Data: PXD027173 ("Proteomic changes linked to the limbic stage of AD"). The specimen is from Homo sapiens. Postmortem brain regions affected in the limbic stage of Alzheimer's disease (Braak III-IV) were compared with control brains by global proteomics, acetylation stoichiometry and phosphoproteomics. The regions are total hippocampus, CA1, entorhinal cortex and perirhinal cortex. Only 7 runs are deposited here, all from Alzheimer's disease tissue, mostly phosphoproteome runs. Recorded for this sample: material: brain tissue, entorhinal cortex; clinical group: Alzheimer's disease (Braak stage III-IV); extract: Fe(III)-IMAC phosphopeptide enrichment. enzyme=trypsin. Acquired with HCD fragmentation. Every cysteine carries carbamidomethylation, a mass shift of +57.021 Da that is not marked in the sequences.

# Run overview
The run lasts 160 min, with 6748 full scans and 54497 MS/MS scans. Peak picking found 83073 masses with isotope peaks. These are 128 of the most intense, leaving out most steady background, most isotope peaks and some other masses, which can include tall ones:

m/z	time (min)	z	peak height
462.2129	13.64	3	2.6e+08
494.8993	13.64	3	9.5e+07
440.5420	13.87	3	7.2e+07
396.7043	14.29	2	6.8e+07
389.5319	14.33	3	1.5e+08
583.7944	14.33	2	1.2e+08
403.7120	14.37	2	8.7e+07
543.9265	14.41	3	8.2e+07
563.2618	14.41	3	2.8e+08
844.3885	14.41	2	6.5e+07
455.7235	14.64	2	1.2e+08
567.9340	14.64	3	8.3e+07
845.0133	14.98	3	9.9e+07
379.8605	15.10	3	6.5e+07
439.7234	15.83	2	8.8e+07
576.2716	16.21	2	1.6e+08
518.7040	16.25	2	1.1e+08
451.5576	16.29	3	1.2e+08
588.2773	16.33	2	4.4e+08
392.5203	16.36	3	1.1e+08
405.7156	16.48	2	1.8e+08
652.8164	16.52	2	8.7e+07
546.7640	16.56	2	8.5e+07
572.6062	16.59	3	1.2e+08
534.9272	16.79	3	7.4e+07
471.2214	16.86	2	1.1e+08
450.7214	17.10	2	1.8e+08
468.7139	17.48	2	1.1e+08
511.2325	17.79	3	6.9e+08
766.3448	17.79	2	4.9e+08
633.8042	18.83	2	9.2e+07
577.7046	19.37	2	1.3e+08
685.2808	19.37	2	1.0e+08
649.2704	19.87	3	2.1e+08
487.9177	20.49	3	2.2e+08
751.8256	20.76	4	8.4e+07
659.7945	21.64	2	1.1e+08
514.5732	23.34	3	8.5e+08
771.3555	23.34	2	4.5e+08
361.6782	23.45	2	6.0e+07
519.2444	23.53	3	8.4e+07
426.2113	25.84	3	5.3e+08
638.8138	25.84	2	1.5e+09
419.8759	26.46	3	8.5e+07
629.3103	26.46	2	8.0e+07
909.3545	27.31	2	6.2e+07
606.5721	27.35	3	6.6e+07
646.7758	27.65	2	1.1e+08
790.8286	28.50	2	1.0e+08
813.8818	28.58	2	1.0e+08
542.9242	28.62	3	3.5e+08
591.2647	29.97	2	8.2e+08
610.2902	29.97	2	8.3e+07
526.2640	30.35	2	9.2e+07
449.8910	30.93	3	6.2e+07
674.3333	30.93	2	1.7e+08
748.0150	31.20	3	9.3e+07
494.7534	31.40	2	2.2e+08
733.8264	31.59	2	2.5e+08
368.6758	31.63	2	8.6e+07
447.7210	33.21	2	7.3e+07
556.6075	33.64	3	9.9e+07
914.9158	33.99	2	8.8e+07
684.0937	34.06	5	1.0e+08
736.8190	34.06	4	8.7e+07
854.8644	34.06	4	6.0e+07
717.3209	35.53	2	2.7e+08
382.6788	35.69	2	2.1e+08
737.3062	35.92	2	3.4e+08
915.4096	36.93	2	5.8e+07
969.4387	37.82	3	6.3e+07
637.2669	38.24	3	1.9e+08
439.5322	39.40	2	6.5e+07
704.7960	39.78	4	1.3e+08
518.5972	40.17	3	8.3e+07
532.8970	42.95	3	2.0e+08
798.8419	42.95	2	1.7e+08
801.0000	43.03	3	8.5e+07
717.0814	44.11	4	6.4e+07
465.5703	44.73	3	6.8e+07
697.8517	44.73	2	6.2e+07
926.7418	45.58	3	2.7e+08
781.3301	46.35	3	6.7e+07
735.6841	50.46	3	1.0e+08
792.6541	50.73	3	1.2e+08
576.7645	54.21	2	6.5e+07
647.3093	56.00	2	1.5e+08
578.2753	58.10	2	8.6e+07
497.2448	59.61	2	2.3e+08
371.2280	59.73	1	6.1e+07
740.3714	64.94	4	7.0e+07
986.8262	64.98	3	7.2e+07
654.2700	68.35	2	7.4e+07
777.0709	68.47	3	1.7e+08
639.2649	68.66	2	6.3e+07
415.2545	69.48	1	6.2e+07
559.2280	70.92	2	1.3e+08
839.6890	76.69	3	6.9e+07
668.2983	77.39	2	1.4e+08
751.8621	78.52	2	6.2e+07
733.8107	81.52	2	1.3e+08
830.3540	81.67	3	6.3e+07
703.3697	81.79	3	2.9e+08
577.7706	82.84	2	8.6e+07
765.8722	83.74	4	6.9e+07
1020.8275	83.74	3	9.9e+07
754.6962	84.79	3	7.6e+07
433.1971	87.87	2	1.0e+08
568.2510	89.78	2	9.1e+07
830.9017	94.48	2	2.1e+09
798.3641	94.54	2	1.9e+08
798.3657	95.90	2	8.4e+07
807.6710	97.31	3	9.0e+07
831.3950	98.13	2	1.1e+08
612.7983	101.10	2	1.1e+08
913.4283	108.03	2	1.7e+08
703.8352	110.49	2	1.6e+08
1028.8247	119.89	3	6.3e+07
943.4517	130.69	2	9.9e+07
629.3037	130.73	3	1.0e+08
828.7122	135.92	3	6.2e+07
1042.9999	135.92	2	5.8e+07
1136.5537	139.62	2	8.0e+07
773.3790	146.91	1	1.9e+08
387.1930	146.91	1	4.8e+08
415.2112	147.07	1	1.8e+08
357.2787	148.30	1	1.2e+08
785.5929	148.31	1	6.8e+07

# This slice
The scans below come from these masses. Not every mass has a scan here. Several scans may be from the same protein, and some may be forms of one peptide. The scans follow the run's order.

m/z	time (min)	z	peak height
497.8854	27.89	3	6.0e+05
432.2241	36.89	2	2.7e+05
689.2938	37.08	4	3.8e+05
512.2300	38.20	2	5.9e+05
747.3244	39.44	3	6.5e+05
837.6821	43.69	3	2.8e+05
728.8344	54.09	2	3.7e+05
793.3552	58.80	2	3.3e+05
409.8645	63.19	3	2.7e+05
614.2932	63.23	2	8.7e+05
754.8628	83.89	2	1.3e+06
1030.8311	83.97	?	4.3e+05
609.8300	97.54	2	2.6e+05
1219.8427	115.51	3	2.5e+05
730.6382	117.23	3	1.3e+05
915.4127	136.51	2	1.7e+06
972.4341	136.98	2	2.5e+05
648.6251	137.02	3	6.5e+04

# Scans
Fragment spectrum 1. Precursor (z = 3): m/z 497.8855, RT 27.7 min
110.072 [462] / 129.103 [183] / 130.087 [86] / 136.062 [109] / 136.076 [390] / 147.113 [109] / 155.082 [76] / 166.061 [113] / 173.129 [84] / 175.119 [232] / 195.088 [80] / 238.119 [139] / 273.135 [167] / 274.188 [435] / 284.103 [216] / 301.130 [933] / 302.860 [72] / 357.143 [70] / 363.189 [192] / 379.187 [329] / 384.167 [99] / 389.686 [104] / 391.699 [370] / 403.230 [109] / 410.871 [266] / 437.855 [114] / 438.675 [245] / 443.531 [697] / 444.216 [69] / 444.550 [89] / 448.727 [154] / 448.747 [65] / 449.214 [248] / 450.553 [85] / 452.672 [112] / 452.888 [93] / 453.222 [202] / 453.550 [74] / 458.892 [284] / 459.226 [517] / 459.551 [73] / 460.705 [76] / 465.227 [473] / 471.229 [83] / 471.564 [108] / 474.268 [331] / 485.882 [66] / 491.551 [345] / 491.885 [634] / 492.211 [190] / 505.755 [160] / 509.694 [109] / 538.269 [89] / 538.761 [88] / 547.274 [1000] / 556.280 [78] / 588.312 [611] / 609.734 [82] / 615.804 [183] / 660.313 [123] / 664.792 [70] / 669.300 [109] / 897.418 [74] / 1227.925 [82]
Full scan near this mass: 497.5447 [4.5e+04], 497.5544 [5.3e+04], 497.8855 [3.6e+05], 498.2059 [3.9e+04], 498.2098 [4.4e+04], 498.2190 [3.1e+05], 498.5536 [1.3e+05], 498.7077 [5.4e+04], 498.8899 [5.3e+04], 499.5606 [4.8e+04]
Fragment annotation: no ion series assigned
Top hit: not identified

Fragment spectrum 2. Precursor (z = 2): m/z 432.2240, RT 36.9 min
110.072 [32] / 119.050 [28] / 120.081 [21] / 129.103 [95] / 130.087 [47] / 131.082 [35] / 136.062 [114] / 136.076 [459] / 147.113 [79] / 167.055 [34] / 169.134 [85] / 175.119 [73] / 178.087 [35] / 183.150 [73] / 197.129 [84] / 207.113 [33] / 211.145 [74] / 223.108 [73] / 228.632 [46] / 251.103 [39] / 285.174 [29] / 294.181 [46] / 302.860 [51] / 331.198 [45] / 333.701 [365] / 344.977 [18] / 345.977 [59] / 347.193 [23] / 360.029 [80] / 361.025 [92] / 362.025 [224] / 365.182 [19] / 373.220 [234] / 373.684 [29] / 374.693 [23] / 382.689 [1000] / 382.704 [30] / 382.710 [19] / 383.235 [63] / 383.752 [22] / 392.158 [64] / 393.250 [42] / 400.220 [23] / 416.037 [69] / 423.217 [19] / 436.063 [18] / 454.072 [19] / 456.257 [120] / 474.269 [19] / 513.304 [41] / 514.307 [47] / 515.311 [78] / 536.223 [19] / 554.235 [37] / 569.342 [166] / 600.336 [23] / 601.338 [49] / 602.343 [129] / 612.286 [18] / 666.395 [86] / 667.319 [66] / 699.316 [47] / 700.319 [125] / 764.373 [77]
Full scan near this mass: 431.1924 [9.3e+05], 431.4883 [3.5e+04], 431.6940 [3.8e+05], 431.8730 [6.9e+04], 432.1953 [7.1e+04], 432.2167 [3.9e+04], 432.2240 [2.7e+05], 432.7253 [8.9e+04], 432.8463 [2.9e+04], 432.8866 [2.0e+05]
Fragment annotation:
175.12 → y1
373.22 → y3
554.24 → y4
667.32 → y5
764.37 → y6
382.69 → y6(2+)
197.13 → b2
456.26 → y4-H3PO4
536.22 → y4-H2O
228.63 → y4-H3PO4(2+)
569.34 → y5-H3PO4
285.17 → y5-H3PO4(2+)
666.40 → y6-H3PO4
333.70 → y6-H3PO4(2+)
373.68 → y6-H2O(2+)
393.25 → b4-H3PO4
169.13 → a2
383.24 → prec-H3PO4(2+)
423.22 → prec-H2O(2+)
183.15 → int(PL-CO)
211.15 → int(PL)
392.16 → int(PLT[+79.9663])
Top hit: VPLT[+79.9663]PTR
Confidence in the match: 99%
Source protein: Tensin-3 (TNS3, Q68CZ2)

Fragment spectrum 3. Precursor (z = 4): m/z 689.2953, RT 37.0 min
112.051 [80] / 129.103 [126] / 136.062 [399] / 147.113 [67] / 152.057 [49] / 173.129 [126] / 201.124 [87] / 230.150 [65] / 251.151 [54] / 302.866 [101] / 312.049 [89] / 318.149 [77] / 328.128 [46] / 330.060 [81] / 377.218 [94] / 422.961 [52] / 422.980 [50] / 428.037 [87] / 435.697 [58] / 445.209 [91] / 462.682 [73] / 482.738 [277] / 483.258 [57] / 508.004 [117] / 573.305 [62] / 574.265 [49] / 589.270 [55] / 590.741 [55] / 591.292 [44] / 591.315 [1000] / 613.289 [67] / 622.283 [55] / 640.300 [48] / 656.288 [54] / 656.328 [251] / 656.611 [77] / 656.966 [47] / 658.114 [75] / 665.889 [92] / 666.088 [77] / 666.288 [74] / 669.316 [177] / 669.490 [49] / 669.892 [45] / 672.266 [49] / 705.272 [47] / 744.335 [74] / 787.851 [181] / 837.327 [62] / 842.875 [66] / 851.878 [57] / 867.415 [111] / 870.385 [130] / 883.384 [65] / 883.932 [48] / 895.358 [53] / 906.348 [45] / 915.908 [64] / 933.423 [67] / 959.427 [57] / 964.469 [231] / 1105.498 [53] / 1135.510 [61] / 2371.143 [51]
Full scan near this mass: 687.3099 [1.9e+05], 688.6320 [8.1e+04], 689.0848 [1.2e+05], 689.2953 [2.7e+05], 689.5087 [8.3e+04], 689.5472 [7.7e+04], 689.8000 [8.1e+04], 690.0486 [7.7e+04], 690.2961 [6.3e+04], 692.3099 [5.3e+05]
Fragment annotation:
147.11 → y1
669.32 → y5
867.42 → y7
964.47 → y8
482.74 → y8(2+)
613.29 → y11(2+)
744.34 → y13(2+)
787.85 → y14(2+)
851.88 → y15(2+)
915.91 → y16(2+)
959.43 → y17(2+)
837.33 → b7
462.68 → b8(2+)
590.74 → b10(2+)
129.10 → y1-H2O
842.88 → y15-H2O(2+)
705.27 → b6-H2O
906.35 → b8-H2O
Top hit: SRS[+79.9663]PSQNSQQSFDSSSPPTPQCHK
Confidence in the match: 65%
Lower-ranked matches: S[+79.9663]RSPSQNSQQSFDSSSPPTPQCHK (prob. 15%); SRSPS[+79.9663]QNSQQSFDSSSPPTPQCHK (prob. 10%)
Localization is not certain.
Source protein: Breakpoint cluster region protein (BCR, P11274)

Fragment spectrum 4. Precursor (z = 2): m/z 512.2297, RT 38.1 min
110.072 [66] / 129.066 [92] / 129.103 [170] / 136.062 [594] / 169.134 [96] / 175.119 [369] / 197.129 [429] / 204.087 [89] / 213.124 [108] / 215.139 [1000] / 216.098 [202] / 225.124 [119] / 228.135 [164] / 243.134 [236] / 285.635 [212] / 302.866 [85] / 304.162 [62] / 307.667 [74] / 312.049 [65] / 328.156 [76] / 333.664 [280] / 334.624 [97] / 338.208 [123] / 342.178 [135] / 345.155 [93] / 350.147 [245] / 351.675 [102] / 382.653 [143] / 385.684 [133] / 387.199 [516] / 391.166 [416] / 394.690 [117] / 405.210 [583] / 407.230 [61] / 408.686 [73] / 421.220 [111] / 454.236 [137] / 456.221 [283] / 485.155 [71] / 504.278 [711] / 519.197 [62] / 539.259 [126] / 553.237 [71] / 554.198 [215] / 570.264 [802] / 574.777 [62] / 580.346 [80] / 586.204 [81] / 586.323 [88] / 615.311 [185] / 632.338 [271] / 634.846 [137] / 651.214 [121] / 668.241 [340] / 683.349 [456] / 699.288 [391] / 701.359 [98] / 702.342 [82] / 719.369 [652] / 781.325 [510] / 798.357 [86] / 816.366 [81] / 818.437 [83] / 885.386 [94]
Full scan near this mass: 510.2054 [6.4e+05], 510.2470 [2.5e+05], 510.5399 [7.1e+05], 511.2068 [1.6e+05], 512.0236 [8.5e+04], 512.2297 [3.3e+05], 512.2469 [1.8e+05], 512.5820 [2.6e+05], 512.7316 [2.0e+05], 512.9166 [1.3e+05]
Fragment annotation:
175.12 → y1
387.20 → y3
554.20 → y4
668.24 → y5
334.62 → y5(2+)
781.33 → y6
391.17 → y6(2+)
243.13 → b2
456.22 → y4-H3PO4
570.26 → y5-H3PO4
651.21 → y5-NH3
285.64 → y5-H3PO4(2+)
683.35 → y6-H3PO4
342.18 → y6-H3PO4(2+)
382.65 → y6-NH3(2+)
225.12 → b2-H2O
338.21 → b3-H2O
215.14 → a2
228.14 → int(LN)
Top hit: EILNS[+79.9663]PDR
Confidence in the match: 99%
Source protein: 14-3-3 protein epsilon (YWHAE, P62258)

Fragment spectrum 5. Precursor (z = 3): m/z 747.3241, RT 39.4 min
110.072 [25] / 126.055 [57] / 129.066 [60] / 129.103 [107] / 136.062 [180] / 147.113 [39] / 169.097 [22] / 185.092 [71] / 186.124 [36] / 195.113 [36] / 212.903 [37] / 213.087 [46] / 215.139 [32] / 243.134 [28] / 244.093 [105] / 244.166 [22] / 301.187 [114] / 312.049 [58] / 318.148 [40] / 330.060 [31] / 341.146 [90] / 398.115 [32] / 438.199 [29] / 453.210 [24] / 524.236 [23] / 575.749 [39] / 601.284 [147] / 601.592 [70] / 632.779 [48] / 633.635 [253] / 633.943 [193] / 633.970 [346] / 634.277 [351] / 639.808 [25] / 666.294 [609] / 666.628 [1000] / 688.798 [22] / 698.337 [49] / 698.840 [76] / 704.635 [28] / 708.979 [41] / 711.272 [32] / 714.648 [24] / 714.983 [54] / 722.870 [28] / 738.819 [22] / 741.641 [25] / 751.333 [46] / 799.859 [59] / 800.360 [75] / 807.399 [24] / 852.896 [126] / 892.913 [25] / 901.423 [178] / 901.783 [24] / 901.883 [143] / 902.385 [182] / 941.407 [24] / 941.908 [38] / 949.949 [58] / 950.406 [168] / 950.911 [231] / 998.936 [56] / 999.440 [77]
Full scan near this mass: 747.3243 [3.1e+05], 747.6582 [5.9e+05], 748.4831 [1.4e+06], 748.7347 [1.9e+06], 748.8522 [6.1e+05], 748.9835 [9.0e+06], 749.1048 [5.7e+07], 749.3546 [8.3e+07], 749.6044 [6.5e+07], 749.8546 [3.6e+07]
Fragment annotation:
147.11 → y1
301.19 → y3
711.27 → y7
575.75 → y11(2+)
688.80 → y13(2+)
901.88 → y17(2+)
950.41 → y18(2+)
998.94 → y19(2+)
666.29 → y19(3+)
704.64 → y20(3+)
129.07 → b2
244.09 → b3
341.15 → b4
438.20 → b5
129.10 → y1-H2O
186.12 → y2-H2O
639.81 → y13-H3PO4(2+)
852.90 → y17-H3PO4(2+)
901.42 → y18-H3PO4(2+)
941.41 → y18-H2O(2+)
949.95 → y19-H3PO4(2+)
741.64 → prec-NH3(3+)
524.24 → int(PPAEE)
666.63 → y19(3+)+i
902.39 → y17(2+)+i
941.91 → y18-H2O(2+)+i
950.91 → y18(2+)+i
999.44 → y19(2+)+i
Top hit: GADPPPAEEPEARPDGEGS[+79.9663]PGK
Confidence in the match: 90%
Source protein: Breakpoint cluster region protein (BCR, P11274)

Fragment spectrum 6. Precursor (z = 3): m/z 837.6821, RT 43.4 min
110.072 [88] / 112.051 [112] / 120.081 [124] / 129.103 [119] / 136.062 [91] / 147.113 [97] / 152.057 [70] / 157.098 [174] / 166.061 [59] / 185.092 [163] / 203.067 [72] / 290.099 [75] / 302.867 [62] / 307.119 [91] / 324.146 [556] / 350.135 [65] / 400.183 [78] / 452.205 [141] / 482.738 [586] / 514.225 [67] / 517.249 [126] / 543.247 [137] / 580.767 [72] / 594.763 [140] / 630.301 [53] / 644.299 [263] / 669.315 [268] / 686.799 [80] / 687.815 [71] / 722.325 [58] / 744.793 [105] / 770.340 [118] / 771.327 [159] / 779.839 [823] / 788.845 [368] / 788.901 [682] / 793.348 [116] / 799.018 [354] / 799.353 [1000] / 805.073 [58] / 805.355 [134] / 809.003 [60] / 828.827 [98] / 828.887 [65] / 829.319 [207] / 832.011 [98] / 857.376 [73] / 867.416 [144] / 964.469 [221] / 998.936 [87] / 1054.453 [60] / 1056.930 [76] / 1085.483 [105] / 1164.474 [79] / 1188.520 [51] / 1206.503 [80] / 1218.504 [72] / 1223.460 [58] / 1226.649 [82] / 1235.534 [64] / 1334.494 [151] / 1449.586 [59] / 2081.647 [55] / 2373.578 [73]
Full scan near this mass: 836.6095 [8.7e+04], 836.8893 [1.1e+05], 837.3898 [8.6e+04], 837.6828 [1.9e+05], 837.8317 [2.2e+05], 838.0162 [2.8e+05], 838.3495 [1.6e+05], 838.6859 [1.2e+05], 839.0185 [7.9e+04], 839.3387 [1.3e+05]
Fragment annotation:
147.11 → y1
669.32 → y5
867.42 → y7
964.47 → y8
482.74 → y8(2+)
1218.50 → y10
185.09 → b2
400.18 → b4
514.23 → b5
857.38 → b8
1206.50 → b11
129.10 → y1-H2O
517.25 → y9-H3PO4(2+)
1449.59 → b14-H3PO4
157.10 → a2
832.01 → prec-NH3(3+)
290.10 → int(DSS)
350.14 → int(SFD)
110.07 → immonium H
120.08 → immonium F
Top hit: SPSQNSQQSFDSSS[+79.9663]PPTPQCHK
Confidence in the match: 95%
Source protein: Breakpoint cluster region protein (BCR, P11274)

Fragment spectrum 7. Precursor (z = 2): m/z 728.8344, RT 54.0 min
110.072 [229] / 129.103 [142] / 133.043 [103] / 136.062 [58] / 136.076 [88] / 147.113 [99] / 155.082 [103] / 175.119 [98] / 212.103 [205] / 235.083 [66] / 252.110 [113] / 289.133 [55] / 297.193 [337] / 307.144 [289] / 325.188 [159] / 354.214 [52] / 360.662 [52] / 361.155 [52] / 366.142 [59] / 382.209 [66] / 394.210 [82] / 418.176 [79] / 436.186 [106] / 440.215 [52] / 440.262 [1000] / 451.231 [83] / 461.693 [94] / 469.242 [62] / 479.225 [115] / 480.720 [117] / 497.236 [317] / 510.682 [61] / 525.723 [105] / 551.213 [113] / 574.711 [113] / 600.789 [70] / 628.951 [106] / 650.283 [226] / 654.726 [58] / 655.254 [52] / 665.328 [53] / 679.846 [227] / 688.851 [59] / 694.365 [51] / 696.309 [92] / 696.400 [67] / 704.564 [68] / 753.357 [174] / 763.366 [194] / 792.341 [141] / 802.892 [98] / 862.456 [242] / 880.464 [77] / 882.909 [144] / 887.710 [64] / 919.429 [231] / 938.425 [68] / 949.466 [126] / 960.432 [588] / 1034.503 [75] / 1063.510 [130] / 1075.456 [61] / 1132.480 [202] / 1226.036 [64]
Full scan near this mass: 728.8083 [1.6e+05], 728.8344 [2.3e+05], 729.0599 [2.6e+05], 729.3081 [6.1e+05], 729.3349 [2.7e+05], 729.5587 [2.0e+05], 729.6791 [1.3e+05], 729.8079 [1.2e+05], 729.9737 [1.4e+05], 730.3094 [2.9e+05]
Fragment annotation:
175.12 → y1
440.26 → y4
792.34 → y8
960.43 → y10
480.72 → y10(2+)
1075.46 → y11
1132.48 → y12
155.08 → b2
212.10 → b3
325.19 → b4
382.21 → b5
497.24 → b6
665.33 → b8
694.37 → y8-H3PO4
862.46 → y10-H3PO4
1034.50 → y12-H3PO4
479.23 → b6-H2O
919.43 → b12-H3PO4
297.19 → a4
354.21 → a5
469.24 → a6
679.85 → prec-H3PO4(2+)
440.22 → int(PGLGD)
Top hit: GPGLGDPAGGGT[+79.9663]PPAR
Confidence in the match: 99%
Source protein: Voltage-dependent L-type calcium channel subunit beta-1 (CACNB1, Q02641)

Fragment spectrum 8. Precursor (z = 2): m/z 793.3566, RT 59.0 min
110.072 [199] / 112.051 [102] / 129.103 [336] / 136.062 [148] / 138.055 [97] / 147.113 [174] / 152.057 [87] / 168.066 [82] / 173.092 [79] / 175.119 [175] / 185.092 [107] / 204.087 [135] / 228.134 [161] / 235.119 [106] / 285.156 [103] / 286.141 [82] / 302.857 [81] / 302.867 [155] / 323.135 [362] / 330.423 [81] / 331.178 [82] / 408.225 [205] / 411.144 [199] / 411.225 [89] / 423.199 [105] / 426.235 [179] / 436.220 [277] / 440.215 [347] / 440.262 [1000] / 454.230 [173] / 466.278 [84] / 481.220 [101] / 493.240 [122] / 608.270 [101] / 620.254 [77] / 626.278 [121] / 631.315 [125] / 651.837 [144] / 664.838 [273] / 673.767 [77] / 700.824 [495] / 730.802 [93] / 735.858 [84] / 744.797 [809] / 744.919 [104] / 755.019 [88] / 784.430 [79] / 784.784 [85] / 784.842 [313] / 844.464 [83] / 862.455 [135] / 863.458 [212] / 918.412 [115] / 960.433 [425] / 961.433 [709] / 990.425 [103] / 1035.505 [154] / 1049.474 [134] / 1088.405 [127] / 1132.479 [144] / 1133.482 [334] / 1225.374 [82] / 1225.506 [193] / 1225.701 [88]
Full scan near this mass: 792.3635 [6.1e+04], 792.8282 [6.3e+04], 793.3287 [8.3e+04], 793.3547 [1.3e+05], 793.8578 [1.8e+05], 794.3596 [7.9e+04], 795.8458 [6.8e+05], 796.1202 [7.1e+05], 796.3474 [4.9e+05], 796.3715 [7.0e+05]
Relative to scan 7, the neutral mass is about 129.04 Da heavier. The peaks in common include scan 7's y1, y4, y10 and y12. Moved by the same mass: scan 7's b4 to 454.23 (b5 here), b6 to 626.28 (b7 here).
Fragment annotation:
175.12 → y1
440.26 → y4
960.43 → y10
1132.48 → y12
454.23 → b5
626.28 → b7
862.46 → y10-H3PO4
323.14 → b4-H2O
436.22 → b5-H2O
493.24 → b6-H2O
608.27 → b7-H2O
426.24 → a5
784.84 → prec-NH3(2+)
228.13 → int(GLG)
286.14 → int(LGD)
440.22 → int(PGLGD)
Top hit: EGPGLGDPAGGGT[+79.9663]PPAR
Confidence in the match: 80%
Source protein: Voltage-dependent L-type calcium channel subunit beta-1 (CACNB1, Q02641), if the peptide is right

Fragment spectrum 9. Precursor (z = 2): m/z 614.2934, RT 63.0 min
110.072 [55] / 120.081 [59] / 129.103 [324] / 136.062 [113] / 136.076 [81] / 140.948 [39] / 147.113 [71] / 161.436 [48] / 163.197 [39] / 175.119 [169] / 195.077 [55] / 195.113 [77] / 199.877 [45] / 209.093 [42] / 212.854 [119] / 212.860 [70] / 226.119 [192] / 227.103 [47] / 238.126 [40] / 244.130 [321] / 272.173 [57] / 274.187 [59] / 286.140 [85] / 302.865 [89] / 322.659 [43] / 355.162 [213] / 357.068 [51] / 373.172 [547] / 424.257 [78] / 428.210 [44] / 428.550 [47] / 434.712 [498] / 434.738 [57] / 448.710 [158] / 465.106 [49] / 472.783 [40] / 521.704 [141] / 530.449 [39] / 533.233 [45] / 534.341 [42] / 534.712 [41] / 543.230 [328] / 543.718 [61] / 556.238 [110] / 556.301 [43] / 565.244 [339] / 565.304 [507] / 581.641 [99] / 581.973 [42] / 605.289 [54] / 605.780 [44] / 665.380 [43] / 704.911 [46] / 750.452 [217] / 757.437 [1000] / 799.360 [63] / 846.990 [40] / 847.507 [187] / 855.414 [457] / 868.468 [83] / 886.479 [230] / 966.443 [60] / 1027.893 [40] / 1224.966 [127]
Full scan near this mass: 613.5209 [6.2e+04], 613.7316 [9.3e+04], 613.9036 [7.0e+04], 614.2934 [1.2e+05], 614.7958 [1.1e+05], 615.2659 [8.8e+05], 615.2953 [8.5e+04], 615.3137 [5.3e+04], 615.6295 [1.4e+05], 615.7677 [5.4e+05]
Fragment annotation:
175.12 → y1
274.19 → y2
534.34 → y4
855.41 → y7
428.21 → y7(2+)
244.13 → b2
373.17 → b3
757.44 → y7-H3PO4
886.48 → y8-H3PO4
966.44 → y8-H2O
226.12 → b2-H2O
227.10 → b2-NH3
355.16 → b3-H2O
565.30 → prec-H3PO4(2+)
605.29 → prec-H2O(2+)
605.78 → prec-NH3(2+)
120.08 → immonium F
Top hit: DKEPGS[+79.9663]FIVR
Confidence in the match: 99%
Source protein: Tensin-3 (TNS3, Q68CZ2)

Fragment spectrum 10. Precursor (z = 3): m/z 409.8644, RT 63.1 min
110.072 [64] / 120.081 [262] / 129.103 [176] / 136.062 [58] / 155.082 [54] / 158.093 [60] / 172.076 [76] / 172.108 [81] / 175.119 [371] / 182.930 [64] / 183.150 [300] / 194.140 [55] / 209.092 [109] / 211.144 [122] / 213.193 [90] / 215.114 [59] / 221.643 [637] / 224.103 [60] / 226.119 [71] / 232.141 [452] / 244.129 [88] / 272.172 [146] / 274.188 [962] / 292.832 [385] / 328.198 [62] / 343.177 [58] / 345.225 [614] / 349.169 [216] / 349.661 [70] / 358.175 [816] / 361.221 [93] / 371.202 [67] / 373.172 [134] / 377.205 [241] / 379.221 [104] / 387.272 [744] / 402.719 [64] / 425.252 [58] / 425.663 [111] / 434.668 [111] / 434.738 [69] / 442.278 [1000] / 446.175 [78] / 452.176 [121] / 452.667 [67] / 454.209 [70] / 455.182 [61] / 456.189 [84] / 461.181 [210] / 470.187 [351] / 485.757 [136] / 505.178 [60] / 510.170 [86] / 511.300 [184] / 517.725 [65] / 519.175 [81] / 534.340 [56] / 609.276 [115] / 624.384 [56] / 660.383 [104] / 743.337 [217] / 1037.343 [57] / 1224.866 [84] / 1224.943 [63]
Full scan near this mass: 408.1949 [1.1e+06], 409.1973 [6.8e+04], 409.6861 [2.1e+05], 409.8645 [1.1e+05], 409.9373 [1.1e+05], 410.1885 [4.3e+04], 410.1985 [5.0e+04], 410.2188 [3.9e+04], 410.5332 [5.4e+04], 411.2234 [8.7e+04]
Same neutral mass as scan 9, at another charge and at about the same time. The peaks in common include that scan's b2, b3, y1, y2 and y4.
Fragment annotation:
175.12 → y1
274.19 → y2
387.27 → y3
194.14 → y3(2+)
534.34 → y4
244.13 → b2
373.17 → b3
158.09 → y1-NH3
660.38 → y6-H3PO4
379.22 → y7-H3PO4(2+)
226.12 → b2-H2O
743.34 → b7-H3PO4
377.21 → prec-H3PO4(3+)
120.08 → immonium F
Top hit: DKEPGS[+79.9663]FIVR
Confidence in the match: 99%
Source protein: Tensin-3 (TNS3, Q68CZ2)

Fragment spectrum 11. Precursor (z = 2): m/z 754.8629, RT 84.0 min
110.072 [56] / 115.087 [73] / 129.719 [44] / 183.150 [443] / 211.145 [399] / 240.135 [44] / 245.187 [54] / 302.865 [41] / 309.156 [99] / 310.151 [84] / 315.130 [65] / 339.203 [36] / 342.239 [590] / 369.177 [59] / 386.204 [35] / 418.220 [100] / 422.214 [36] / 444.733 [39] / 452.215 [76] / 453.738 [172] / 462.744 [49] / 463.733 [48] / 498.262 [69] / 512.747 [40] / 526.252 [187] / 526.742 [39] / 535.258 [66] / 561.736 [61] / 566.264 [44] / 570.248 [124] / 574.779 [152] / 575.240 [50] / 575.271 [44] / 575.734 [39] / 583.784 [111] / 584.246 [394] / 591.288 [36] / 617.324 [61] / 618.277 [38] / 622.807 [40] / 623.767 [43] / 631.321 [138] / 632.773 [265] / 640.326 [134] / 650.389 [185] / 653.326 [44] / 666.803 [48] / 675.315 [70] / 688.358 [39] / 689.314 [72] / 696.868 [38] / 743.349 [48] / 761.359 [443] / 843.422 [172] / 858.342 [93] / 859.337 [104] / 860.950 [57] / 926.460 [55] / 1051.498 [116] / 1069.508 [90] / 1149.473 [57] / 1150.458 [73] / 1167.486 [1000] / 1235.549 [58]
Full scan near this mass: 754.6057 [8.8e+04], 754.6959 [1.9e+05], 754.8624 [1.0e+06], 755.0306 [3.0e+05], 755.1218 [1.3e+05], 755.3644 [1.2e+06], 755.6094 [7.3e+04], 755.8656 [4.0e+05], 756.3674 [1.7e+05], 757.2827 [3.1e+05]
Fragment annotation:
245.19 → y2
342.24 → y3
650.39 → y6
310.15 → b3
591.29 → b6
859.34 → b8
1167.49 → b11
584.25 → b11(2+)
632.77 → b12(2+)
689.31 → b13(2+)
761.36 → b8-H3PO4
1069.51 → b11-H3PO4
1149.47 → b11-H2O
1150.46 → b11-NH3
535.26 → b11-H3PO4(2+)
575.24 → b11-H2O(2+)
575.73 → b11-NH3(2+)
583.78 → b12-H3PO4(2+)
623.77 → b12-H2O(2+)
640.33 → b13-H3PO4(2+)
183.15 → int(PL-CO)
211.15 → int(PL)
309.16 → int(PPN)
369.18 → int(PPSS)
110.07 → immonium H
Top hit: ATHPPSST[+79.9663]PPNPLL
Confidence in the match: 55%
Lower-ranked matches: ATHPPSS[+79.9663]TPPNPLL (prob. 35%)
Localization is not certain.
Source protein: Voltage-dependent L-type calcium channel subunit beta-1 (CACNB1, Q02641)

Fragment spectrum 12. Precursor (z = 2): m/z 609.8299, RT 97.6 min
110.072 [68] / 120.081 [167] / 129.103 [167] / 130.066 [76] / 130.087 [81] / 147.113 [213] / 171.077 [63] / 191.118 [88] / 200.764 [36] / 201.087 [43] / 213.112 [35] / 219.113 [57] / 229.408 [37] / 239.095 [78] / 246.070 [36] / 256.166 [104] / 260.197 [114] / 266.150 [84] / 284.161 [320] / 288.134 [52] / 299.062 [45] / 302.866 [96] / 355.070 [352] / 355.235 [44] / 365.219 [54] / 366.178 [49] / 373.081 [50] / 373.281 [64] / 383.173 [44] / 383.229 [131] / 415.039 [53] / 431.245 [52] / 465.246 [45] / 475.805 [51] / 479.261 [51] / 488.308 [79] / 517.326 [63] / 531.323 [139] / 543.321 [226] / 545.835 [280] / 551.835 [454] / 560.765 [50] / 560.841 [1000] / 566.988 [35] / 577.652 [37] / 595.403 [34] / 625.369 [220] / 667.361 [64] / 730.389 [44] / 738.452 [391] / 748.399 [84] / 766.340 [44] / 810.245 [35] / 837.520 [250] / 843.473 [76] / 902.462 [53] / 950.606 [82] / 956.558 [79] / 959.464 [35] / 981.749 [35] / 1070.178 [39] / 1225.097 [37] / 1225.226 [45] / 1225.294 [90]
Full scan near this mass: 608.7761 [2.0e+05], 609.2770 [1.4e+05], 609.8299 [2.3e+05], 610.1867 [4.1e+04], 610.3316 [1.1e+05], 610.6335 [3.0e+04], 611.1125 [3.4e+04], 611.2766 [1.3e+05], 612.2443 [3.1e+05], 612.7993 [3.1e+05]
Fragment annotation:
147.11 → y1
260.20 → y2
373.28 → y3
488.31 → y4
625.37 → y5
738.45 → y6
837.52 → y7
950.61 → y8
475.81 → y8(2+)
366.18 → b6(2+)
959.46 → b8
129.10 → y1-H2O
130.09 → y1-NH3
517.33 → y9-H3PO4(2+)
171.08 → b2-H3PO4
284.16 → b3-H3PO4
383.23 → b4-H3PO4
748.40 → b7-H3PO4
431.25 → b8-H3PO4(2+)
560.84 → prec-H3PO4(2+)
465.25 → int(VLHD)
479.26 → int(LHDL)
110.07 → immonium H
Top hit: ST[+79.9663]LVLHDLLK
Confidence in the match: 85%
Lower-ranked matches: S[+79.9663]TLVLHDLLK (prob. 10%)
Localization is not certain.
Source protein: Breakpoint cluster region protein (BCR, P11274) (or a close relative)

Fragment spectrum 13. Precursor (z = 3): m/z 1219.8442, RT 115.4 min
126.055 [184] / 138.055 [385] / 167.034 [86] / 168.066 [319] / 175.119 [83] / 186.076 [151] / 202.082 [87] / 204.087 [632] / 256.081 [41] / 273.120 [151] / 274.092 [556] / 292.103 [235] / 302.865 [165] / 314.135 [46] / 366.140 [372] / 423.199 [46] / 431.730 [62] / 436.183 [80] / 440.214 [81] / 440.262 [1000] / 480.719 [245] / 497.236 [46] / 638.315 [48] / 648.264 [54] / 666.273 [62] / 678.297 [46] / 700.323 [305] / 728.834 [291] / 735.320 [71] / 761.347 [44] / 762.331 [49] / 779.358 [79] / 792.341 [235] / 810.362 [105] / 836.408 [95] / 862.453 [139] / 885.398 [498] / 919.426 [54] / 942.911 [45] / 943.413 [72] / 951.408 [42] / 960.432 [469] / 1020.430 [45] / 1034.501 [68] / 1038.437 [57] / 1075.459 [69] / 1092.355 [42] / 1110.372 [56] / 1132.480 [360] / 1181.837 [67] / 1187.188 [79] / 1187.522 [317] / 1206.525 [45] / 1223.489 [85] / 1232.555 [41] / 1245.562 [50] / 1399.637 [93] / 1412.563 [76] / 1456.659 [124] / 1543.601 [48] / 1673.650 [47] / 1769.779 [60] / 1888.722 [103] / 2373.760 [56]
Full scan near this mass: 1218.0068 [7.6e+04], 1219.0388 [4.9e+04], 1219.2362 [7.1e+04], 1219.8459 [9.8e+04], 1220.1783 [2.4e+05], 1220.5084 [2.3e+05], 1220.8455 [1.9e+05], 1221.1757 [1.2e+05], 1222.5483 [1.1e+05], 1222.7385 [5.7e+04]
Compared with scan 7, the neutral mass is about 2200.86 Da heavier. Shared peaks include scan 7's y1, y4, y8, y10, y10(2+), y11 and y12.
Fragment annotation:
175.12 → y1
440.26 → y4
678.30 → y6
735.32 → y7
792.34 → y8
960.43 → y10
480.72 → y10(2+)
1075.46 → y11
1132.48 → y12
1245.56 → y13
1399.64 → y15
700.32 → y15(2+)
1456.66 → y16
728.83 → y16(2+)
1769.78 → y19
885.40 → y19(2+)
942.91 → y20(2+)
202.08 → b2
273.12 → b3
436.18 → b4
666.27 → b6
779.36 → b7
951.41 → b9
1038.44 → b10
1412.56 → b13
1543.60 → b14
1888.72 → b17
862.45 → y10-H3PO4
431.73 → y10-H3PO4(2+)
1034.50 → y12-H3PO4
836.41 → y19-H3PO4(2+)
648.26 → b6-H2O
761.35 → b7-H2O
762.33 → b7-NH3
1020.43 → b10-H2O
1187.19 → prec-H3PO4(3+)
314.14 → int(TDP)
440.21 → int(PGLGD)
943.41 → y20(2+)+i
1187.52 → prec-H3PO4(3+)+i
Top hit: NSAYTELGDSCVDMETDPSEGPGLGDPAGGGT[+79.9663]PPAR
Confidence in the match: 99%
Source protein: Voltage-dependent L-type calcium channel subunit beta-1 (CACNB1, Q02641)

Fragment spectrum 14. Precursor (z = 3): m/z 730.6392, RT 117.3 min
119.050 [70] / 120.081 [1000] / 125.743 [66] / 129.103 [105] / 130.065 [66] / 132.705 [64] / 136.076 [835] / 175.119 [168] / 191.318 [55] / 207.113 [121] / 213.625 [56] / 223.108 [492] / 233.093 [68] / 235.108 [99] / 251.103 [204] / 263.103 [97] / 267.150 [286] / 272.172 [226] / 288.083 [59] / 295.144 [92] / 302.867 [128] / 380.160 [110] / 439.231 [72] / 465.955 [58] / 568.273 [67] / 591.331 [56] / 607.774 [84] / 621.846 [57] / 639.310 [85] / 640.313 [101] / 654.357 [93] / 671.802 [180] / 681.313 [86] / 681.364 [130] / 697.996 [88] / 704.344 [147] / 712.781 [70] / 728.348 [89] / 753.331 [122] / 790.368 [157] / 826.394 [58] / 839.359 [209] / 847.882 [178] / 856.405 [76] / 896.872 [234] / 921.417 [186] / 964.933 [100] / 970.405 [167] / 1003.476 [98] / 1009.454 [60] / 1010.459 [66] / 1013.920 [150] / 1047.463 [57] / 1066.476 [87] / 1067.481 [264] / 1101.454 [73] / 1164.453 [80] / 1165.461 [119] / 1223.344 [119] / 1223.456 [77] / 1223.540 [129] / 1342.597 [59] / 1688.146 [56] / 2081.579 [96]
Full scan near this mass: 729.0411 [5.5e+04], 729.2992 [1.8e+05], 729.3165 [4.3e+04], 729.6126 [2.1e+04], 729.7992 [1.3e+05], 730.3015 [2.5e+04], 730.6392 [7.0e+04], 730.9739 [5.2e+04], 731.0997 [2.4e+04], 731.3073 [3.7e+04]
Fragment annotation:
175.12 → y1
272.17 → y2
1101.45 → y8
607.77 → y9(2+)
1342.60 → y11
671.80 → y11(2+)
753.33 → y12(2+)
839.36 → y14(2+)
896.87 → y15(2+)
970.41 → y16(2+)
1013.92 → y17(2+)
251.10 → b2
728.35 → y6-H3PO4
856.41 → y7-H3PO4
1003.48 → y8-H3PO4
704.34 → y12-H3PO4(2+)
790.37 → y14-H3PO4(2+)
847.88 → y15-H3PO4(2+)
921.42 → y16-H3PO4(2+)
964.93 → y17-H3PO4(2+)
233.09 → b2-H2O
380.16 → b3-H2O
223.11 → a2
207.11 → int(SF-CO)
235.11 → int(SF)
263.10 → int(FD)
288.08 → int(DGD)
120.08 → immonium F
136.08 → immonium Y
Top hit: YSFDGDYGALFQS[+79.9663]HSYPR
Confidence in the match: 60%
Lower-ranked matches: YSFDGDYGALFQSHS[+79.9663]YPR (prob. 40%)
Localization is not certain.
Source protein: Leucine-rich repeat and fibronectin type III domain-containing protein 1 (LRFN1, Q9P244)

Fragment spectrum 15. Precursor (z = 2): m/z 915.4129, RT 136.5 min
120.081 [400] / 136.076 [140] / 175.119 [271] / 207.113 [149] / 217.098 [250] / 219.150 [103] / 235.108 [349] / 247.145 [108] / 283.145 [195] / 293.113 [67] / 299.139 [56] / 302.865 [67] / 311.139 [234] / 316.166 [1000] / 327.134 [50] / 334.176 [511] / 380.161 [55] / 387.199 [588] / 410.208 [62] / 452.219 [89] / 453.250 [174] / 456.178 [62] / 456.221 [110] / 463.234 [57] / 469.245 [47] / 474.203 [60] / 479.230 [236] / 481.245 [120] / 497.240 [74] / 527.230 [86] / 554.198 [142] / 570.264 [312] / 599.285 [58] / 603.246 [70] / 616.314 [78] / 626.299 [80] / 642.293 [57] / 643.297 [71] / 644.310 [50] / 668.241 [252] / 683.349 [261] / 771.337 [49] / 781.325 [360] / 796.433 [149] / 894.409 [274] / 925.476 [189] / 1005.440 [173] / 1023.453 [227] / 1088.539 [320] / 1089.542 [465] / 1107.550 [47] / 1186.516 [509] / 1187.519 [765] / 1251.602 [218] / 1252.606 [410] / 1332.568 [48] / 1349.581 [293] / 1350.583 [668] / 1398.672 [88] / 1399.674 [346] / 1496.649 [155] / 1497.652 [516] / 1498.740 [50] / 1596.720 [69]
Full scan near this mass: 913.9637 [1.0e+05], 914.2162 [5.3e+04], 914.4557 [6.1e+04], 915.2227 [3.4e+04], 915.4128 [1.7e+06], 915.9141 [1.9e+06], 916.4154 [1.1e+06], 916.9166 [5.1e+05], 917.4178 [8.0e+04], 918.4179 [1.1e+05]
Compared with scan 4, the neutral mass is about 806.37 Da heavier. Recurring here: scan 4's y1, y3, y4, y5 and y6.
Fragment annotation:
175.12 → y1
387.20 → y3
554.20 → y4
668.24 → y5
781.33 → y6
894.41 → y7
1023.45 → y8
1186.52 → y9
1349.58 → y10
1496.65 → y11
235.11 → b2
334.18 → b3
481.25 → b4
644.31 → b5
456.22 → y4-H3PO4
570.26 → y5-H3PO4
683.35 → y6-H3PO4
796.43 → y7-H3PO4
925.48 → y8-H3PO4
1005.44 → y8-H2O
1088.54 → y9-H3PO4
1251.60 → y10-H3PO4
1398.67 → y11-H3PO4
217.10 → b2-H2O
316.17 → b3-H2O
463.23 → b4-H2O
626.30 → b5-H2O
207.11 → a2
453.25 → a4
616.31 → a5
219.15 → int(VF-CO)
247.15 → int(VF)
283.15 → int(FY-CO)
293.11 → int(YE)
299.14 → int(YY-CO)
311.14 → int(FY)
327.13 → int(YY)
410.21 → int(VFY)
456.18 → int(YYE)
474.20 → int(FYY)
497.24 → int(SVFY)
603.25 → int(FYYE)
120.08 → immonium F
136.08 → immonium Y
Top hit: FSVFYYEILNS[+79.9663]PDR
Confidence in the match: 99%
Source protein: 14-3-3 protein epsilon (YWHAE, P62258)

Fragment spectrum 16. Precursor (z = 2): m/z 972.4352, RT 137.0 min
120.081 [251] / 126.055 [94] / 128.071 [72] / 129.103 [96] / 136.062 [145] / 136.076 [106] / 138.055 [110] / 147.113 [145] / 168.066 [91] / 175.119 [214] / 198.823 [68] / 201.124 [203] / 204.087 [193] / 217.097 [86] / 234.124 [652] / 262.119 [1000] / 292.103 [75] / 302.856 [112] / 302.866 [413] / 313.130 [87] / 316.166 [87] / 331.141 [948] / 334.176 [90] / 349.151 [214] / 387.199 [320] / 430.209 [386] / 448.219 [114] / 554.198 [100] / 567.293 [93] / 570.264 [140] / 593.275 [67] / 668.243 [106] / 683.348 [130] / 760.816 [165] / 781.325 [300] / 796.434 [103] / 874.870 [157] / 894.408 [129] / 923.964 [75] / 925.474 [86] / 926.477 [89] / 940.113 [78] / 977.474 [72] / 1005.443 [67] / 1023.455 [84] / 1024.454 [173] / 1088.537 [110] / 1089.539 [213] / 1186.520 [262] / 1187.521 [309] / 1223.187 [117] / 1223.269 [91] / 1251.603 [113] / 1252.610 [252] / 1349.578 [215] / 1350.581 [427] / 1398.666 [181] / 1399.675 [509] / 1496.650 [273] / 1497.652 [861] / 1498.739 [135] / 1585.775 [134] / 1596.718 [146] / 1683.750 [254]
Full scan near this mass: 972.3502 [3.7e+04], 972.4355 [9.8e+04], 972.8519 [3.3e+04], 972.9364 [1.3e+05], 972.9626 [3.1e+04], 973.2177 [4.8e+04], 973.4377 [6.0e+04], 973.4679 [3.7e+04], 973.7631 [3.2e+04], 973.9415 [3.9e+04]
Against scan 15, the neutral mass is about 114.04 Da heavier. Shared peaks include that scan's y4, y5, y6, y7, y8, y9, y10 and y11. Moved by the same mass: that scan's b2 to 349.15 (b3 here), b3 to 448.22 (b4 here).
Fragment annotation:
175.12 → y1
387.20 → y3
554.20 → y4
668.24 → y5
781.33 → y6
894.41 → y7
1023.46 → y8
1186.52 → y9
1349.58 → y10
1496.65 → y11
262.12 → b2
349.15 → b3
448.22 → b4
570.26 → y5-H3PO4
683.35 → y6-H3PO4
796.43 → y7-H3PO4
925.47 → y8-H3PO4
1005.44 → y8-H2O
1088.54 → y9-H3PO4
1251.60 → y10-H3PO4
1398.67 → y11-H3PO4
331.14 → b3-H2O
430.21 → b4-H2O
234.12 → a2
316.17 → int(FSV-H2O)
334.18 → int(FSV)
120.08 → immonium F
136.08 → immonium Y
926.48 → y8-H3PO4+i
1187.52 → y9+i
Top hit: NFSVFYYEILNS[+79.9663]PDR
Confidence in the match: 99%
Source protein: 14-3-3 protein epsilon (YWHAE, P62258)

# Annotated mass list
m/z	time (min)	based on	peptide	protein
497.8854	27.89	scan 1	unassigned	-
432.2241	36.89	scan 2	VPLT[+79.9663]PTR	TNS3
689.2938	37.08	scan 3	SRS[+79.9663]PSQNSQQSFDSSSPPTPQCHK (site uncertain)	BCR
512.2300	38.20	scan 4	EILNS[+79.9663]PDR	YWHAE
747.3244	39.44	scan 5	GADPPPAEEPEARPDGEGS[+79.9663]PGK	BCR
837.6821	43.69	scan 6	SPSQNSQQSFDSSS[+79.9663]PPTPQCHK	BCR
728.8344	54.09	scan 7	GPGLGDPAGGGT[+79.9663]PPAR	CACNB1
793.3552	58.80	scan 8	EGPGLGDPAGGGT[+79.9663]PPAR (uncertain)	CACNB1, if the peptide is right
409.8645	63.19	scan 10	DKEPGS[+79.9663]FIVR	TNS3
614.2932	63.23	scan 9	DKEPGS[+79.9663]FIVR	TNS3
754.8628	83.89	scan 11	ATHPPSST[+79.9663]PPNPLL (site uncertain)	CACNB1
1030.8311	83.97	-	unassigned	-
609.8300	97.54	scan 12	ST[+79.9663]LVLHDLLK (site uncertain)	BCR (or a close relative)
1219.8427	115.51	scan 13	NSAYTELGDSCVDMETDPSEGPGLGDPAGGGT[+79.9663]PPAR	CACNB1
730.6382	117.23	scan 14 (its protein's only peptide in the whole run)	YSFDGDYGALFQS[+79.9663]HSYPR (site uncertain)	LRFN1 (rests on one peptide)
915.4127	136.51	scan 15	FSVFYYEILNS[+79.9663]PDR	YWHAE
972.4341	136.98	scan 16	NFSVFYYEILNS[+79.9663]PDR	YWHAE
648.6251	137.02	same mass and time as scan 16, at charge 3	NFSVFYYEILNS[+79.9663]PDR	YWHAE

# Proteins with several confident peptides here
- Scans 2, 9 and 10: 2 peptides of Tensin-3 (TNS3, Q68CZ2). These scans cover residues 629-635 and 1188-1197 of its 1445 residues.
- Scans 3, 5, 6 and 12: 4 peptides of Breakpoint cluster region protein (BCR, P11274). These scans cover residues 104-125, 367-390 and 653-662 of its 1271 residues. 1 of the peptides could also come from a close relative.
- Scans 4, 15 and 16: 3 peptides of 14-3-3 protein epsilon (YWHAE, P62258). These scans cover residues 176-190 of its 255 residues.
- Scans 7, 11 and 13: 3 peptides of Voltage-dependent L-type calcium channel subunit beta-1 (CACNB1, Q02641). These scans cover residues 411-424 and 509-544 of its 598 residues. Scan 8 may belong here too.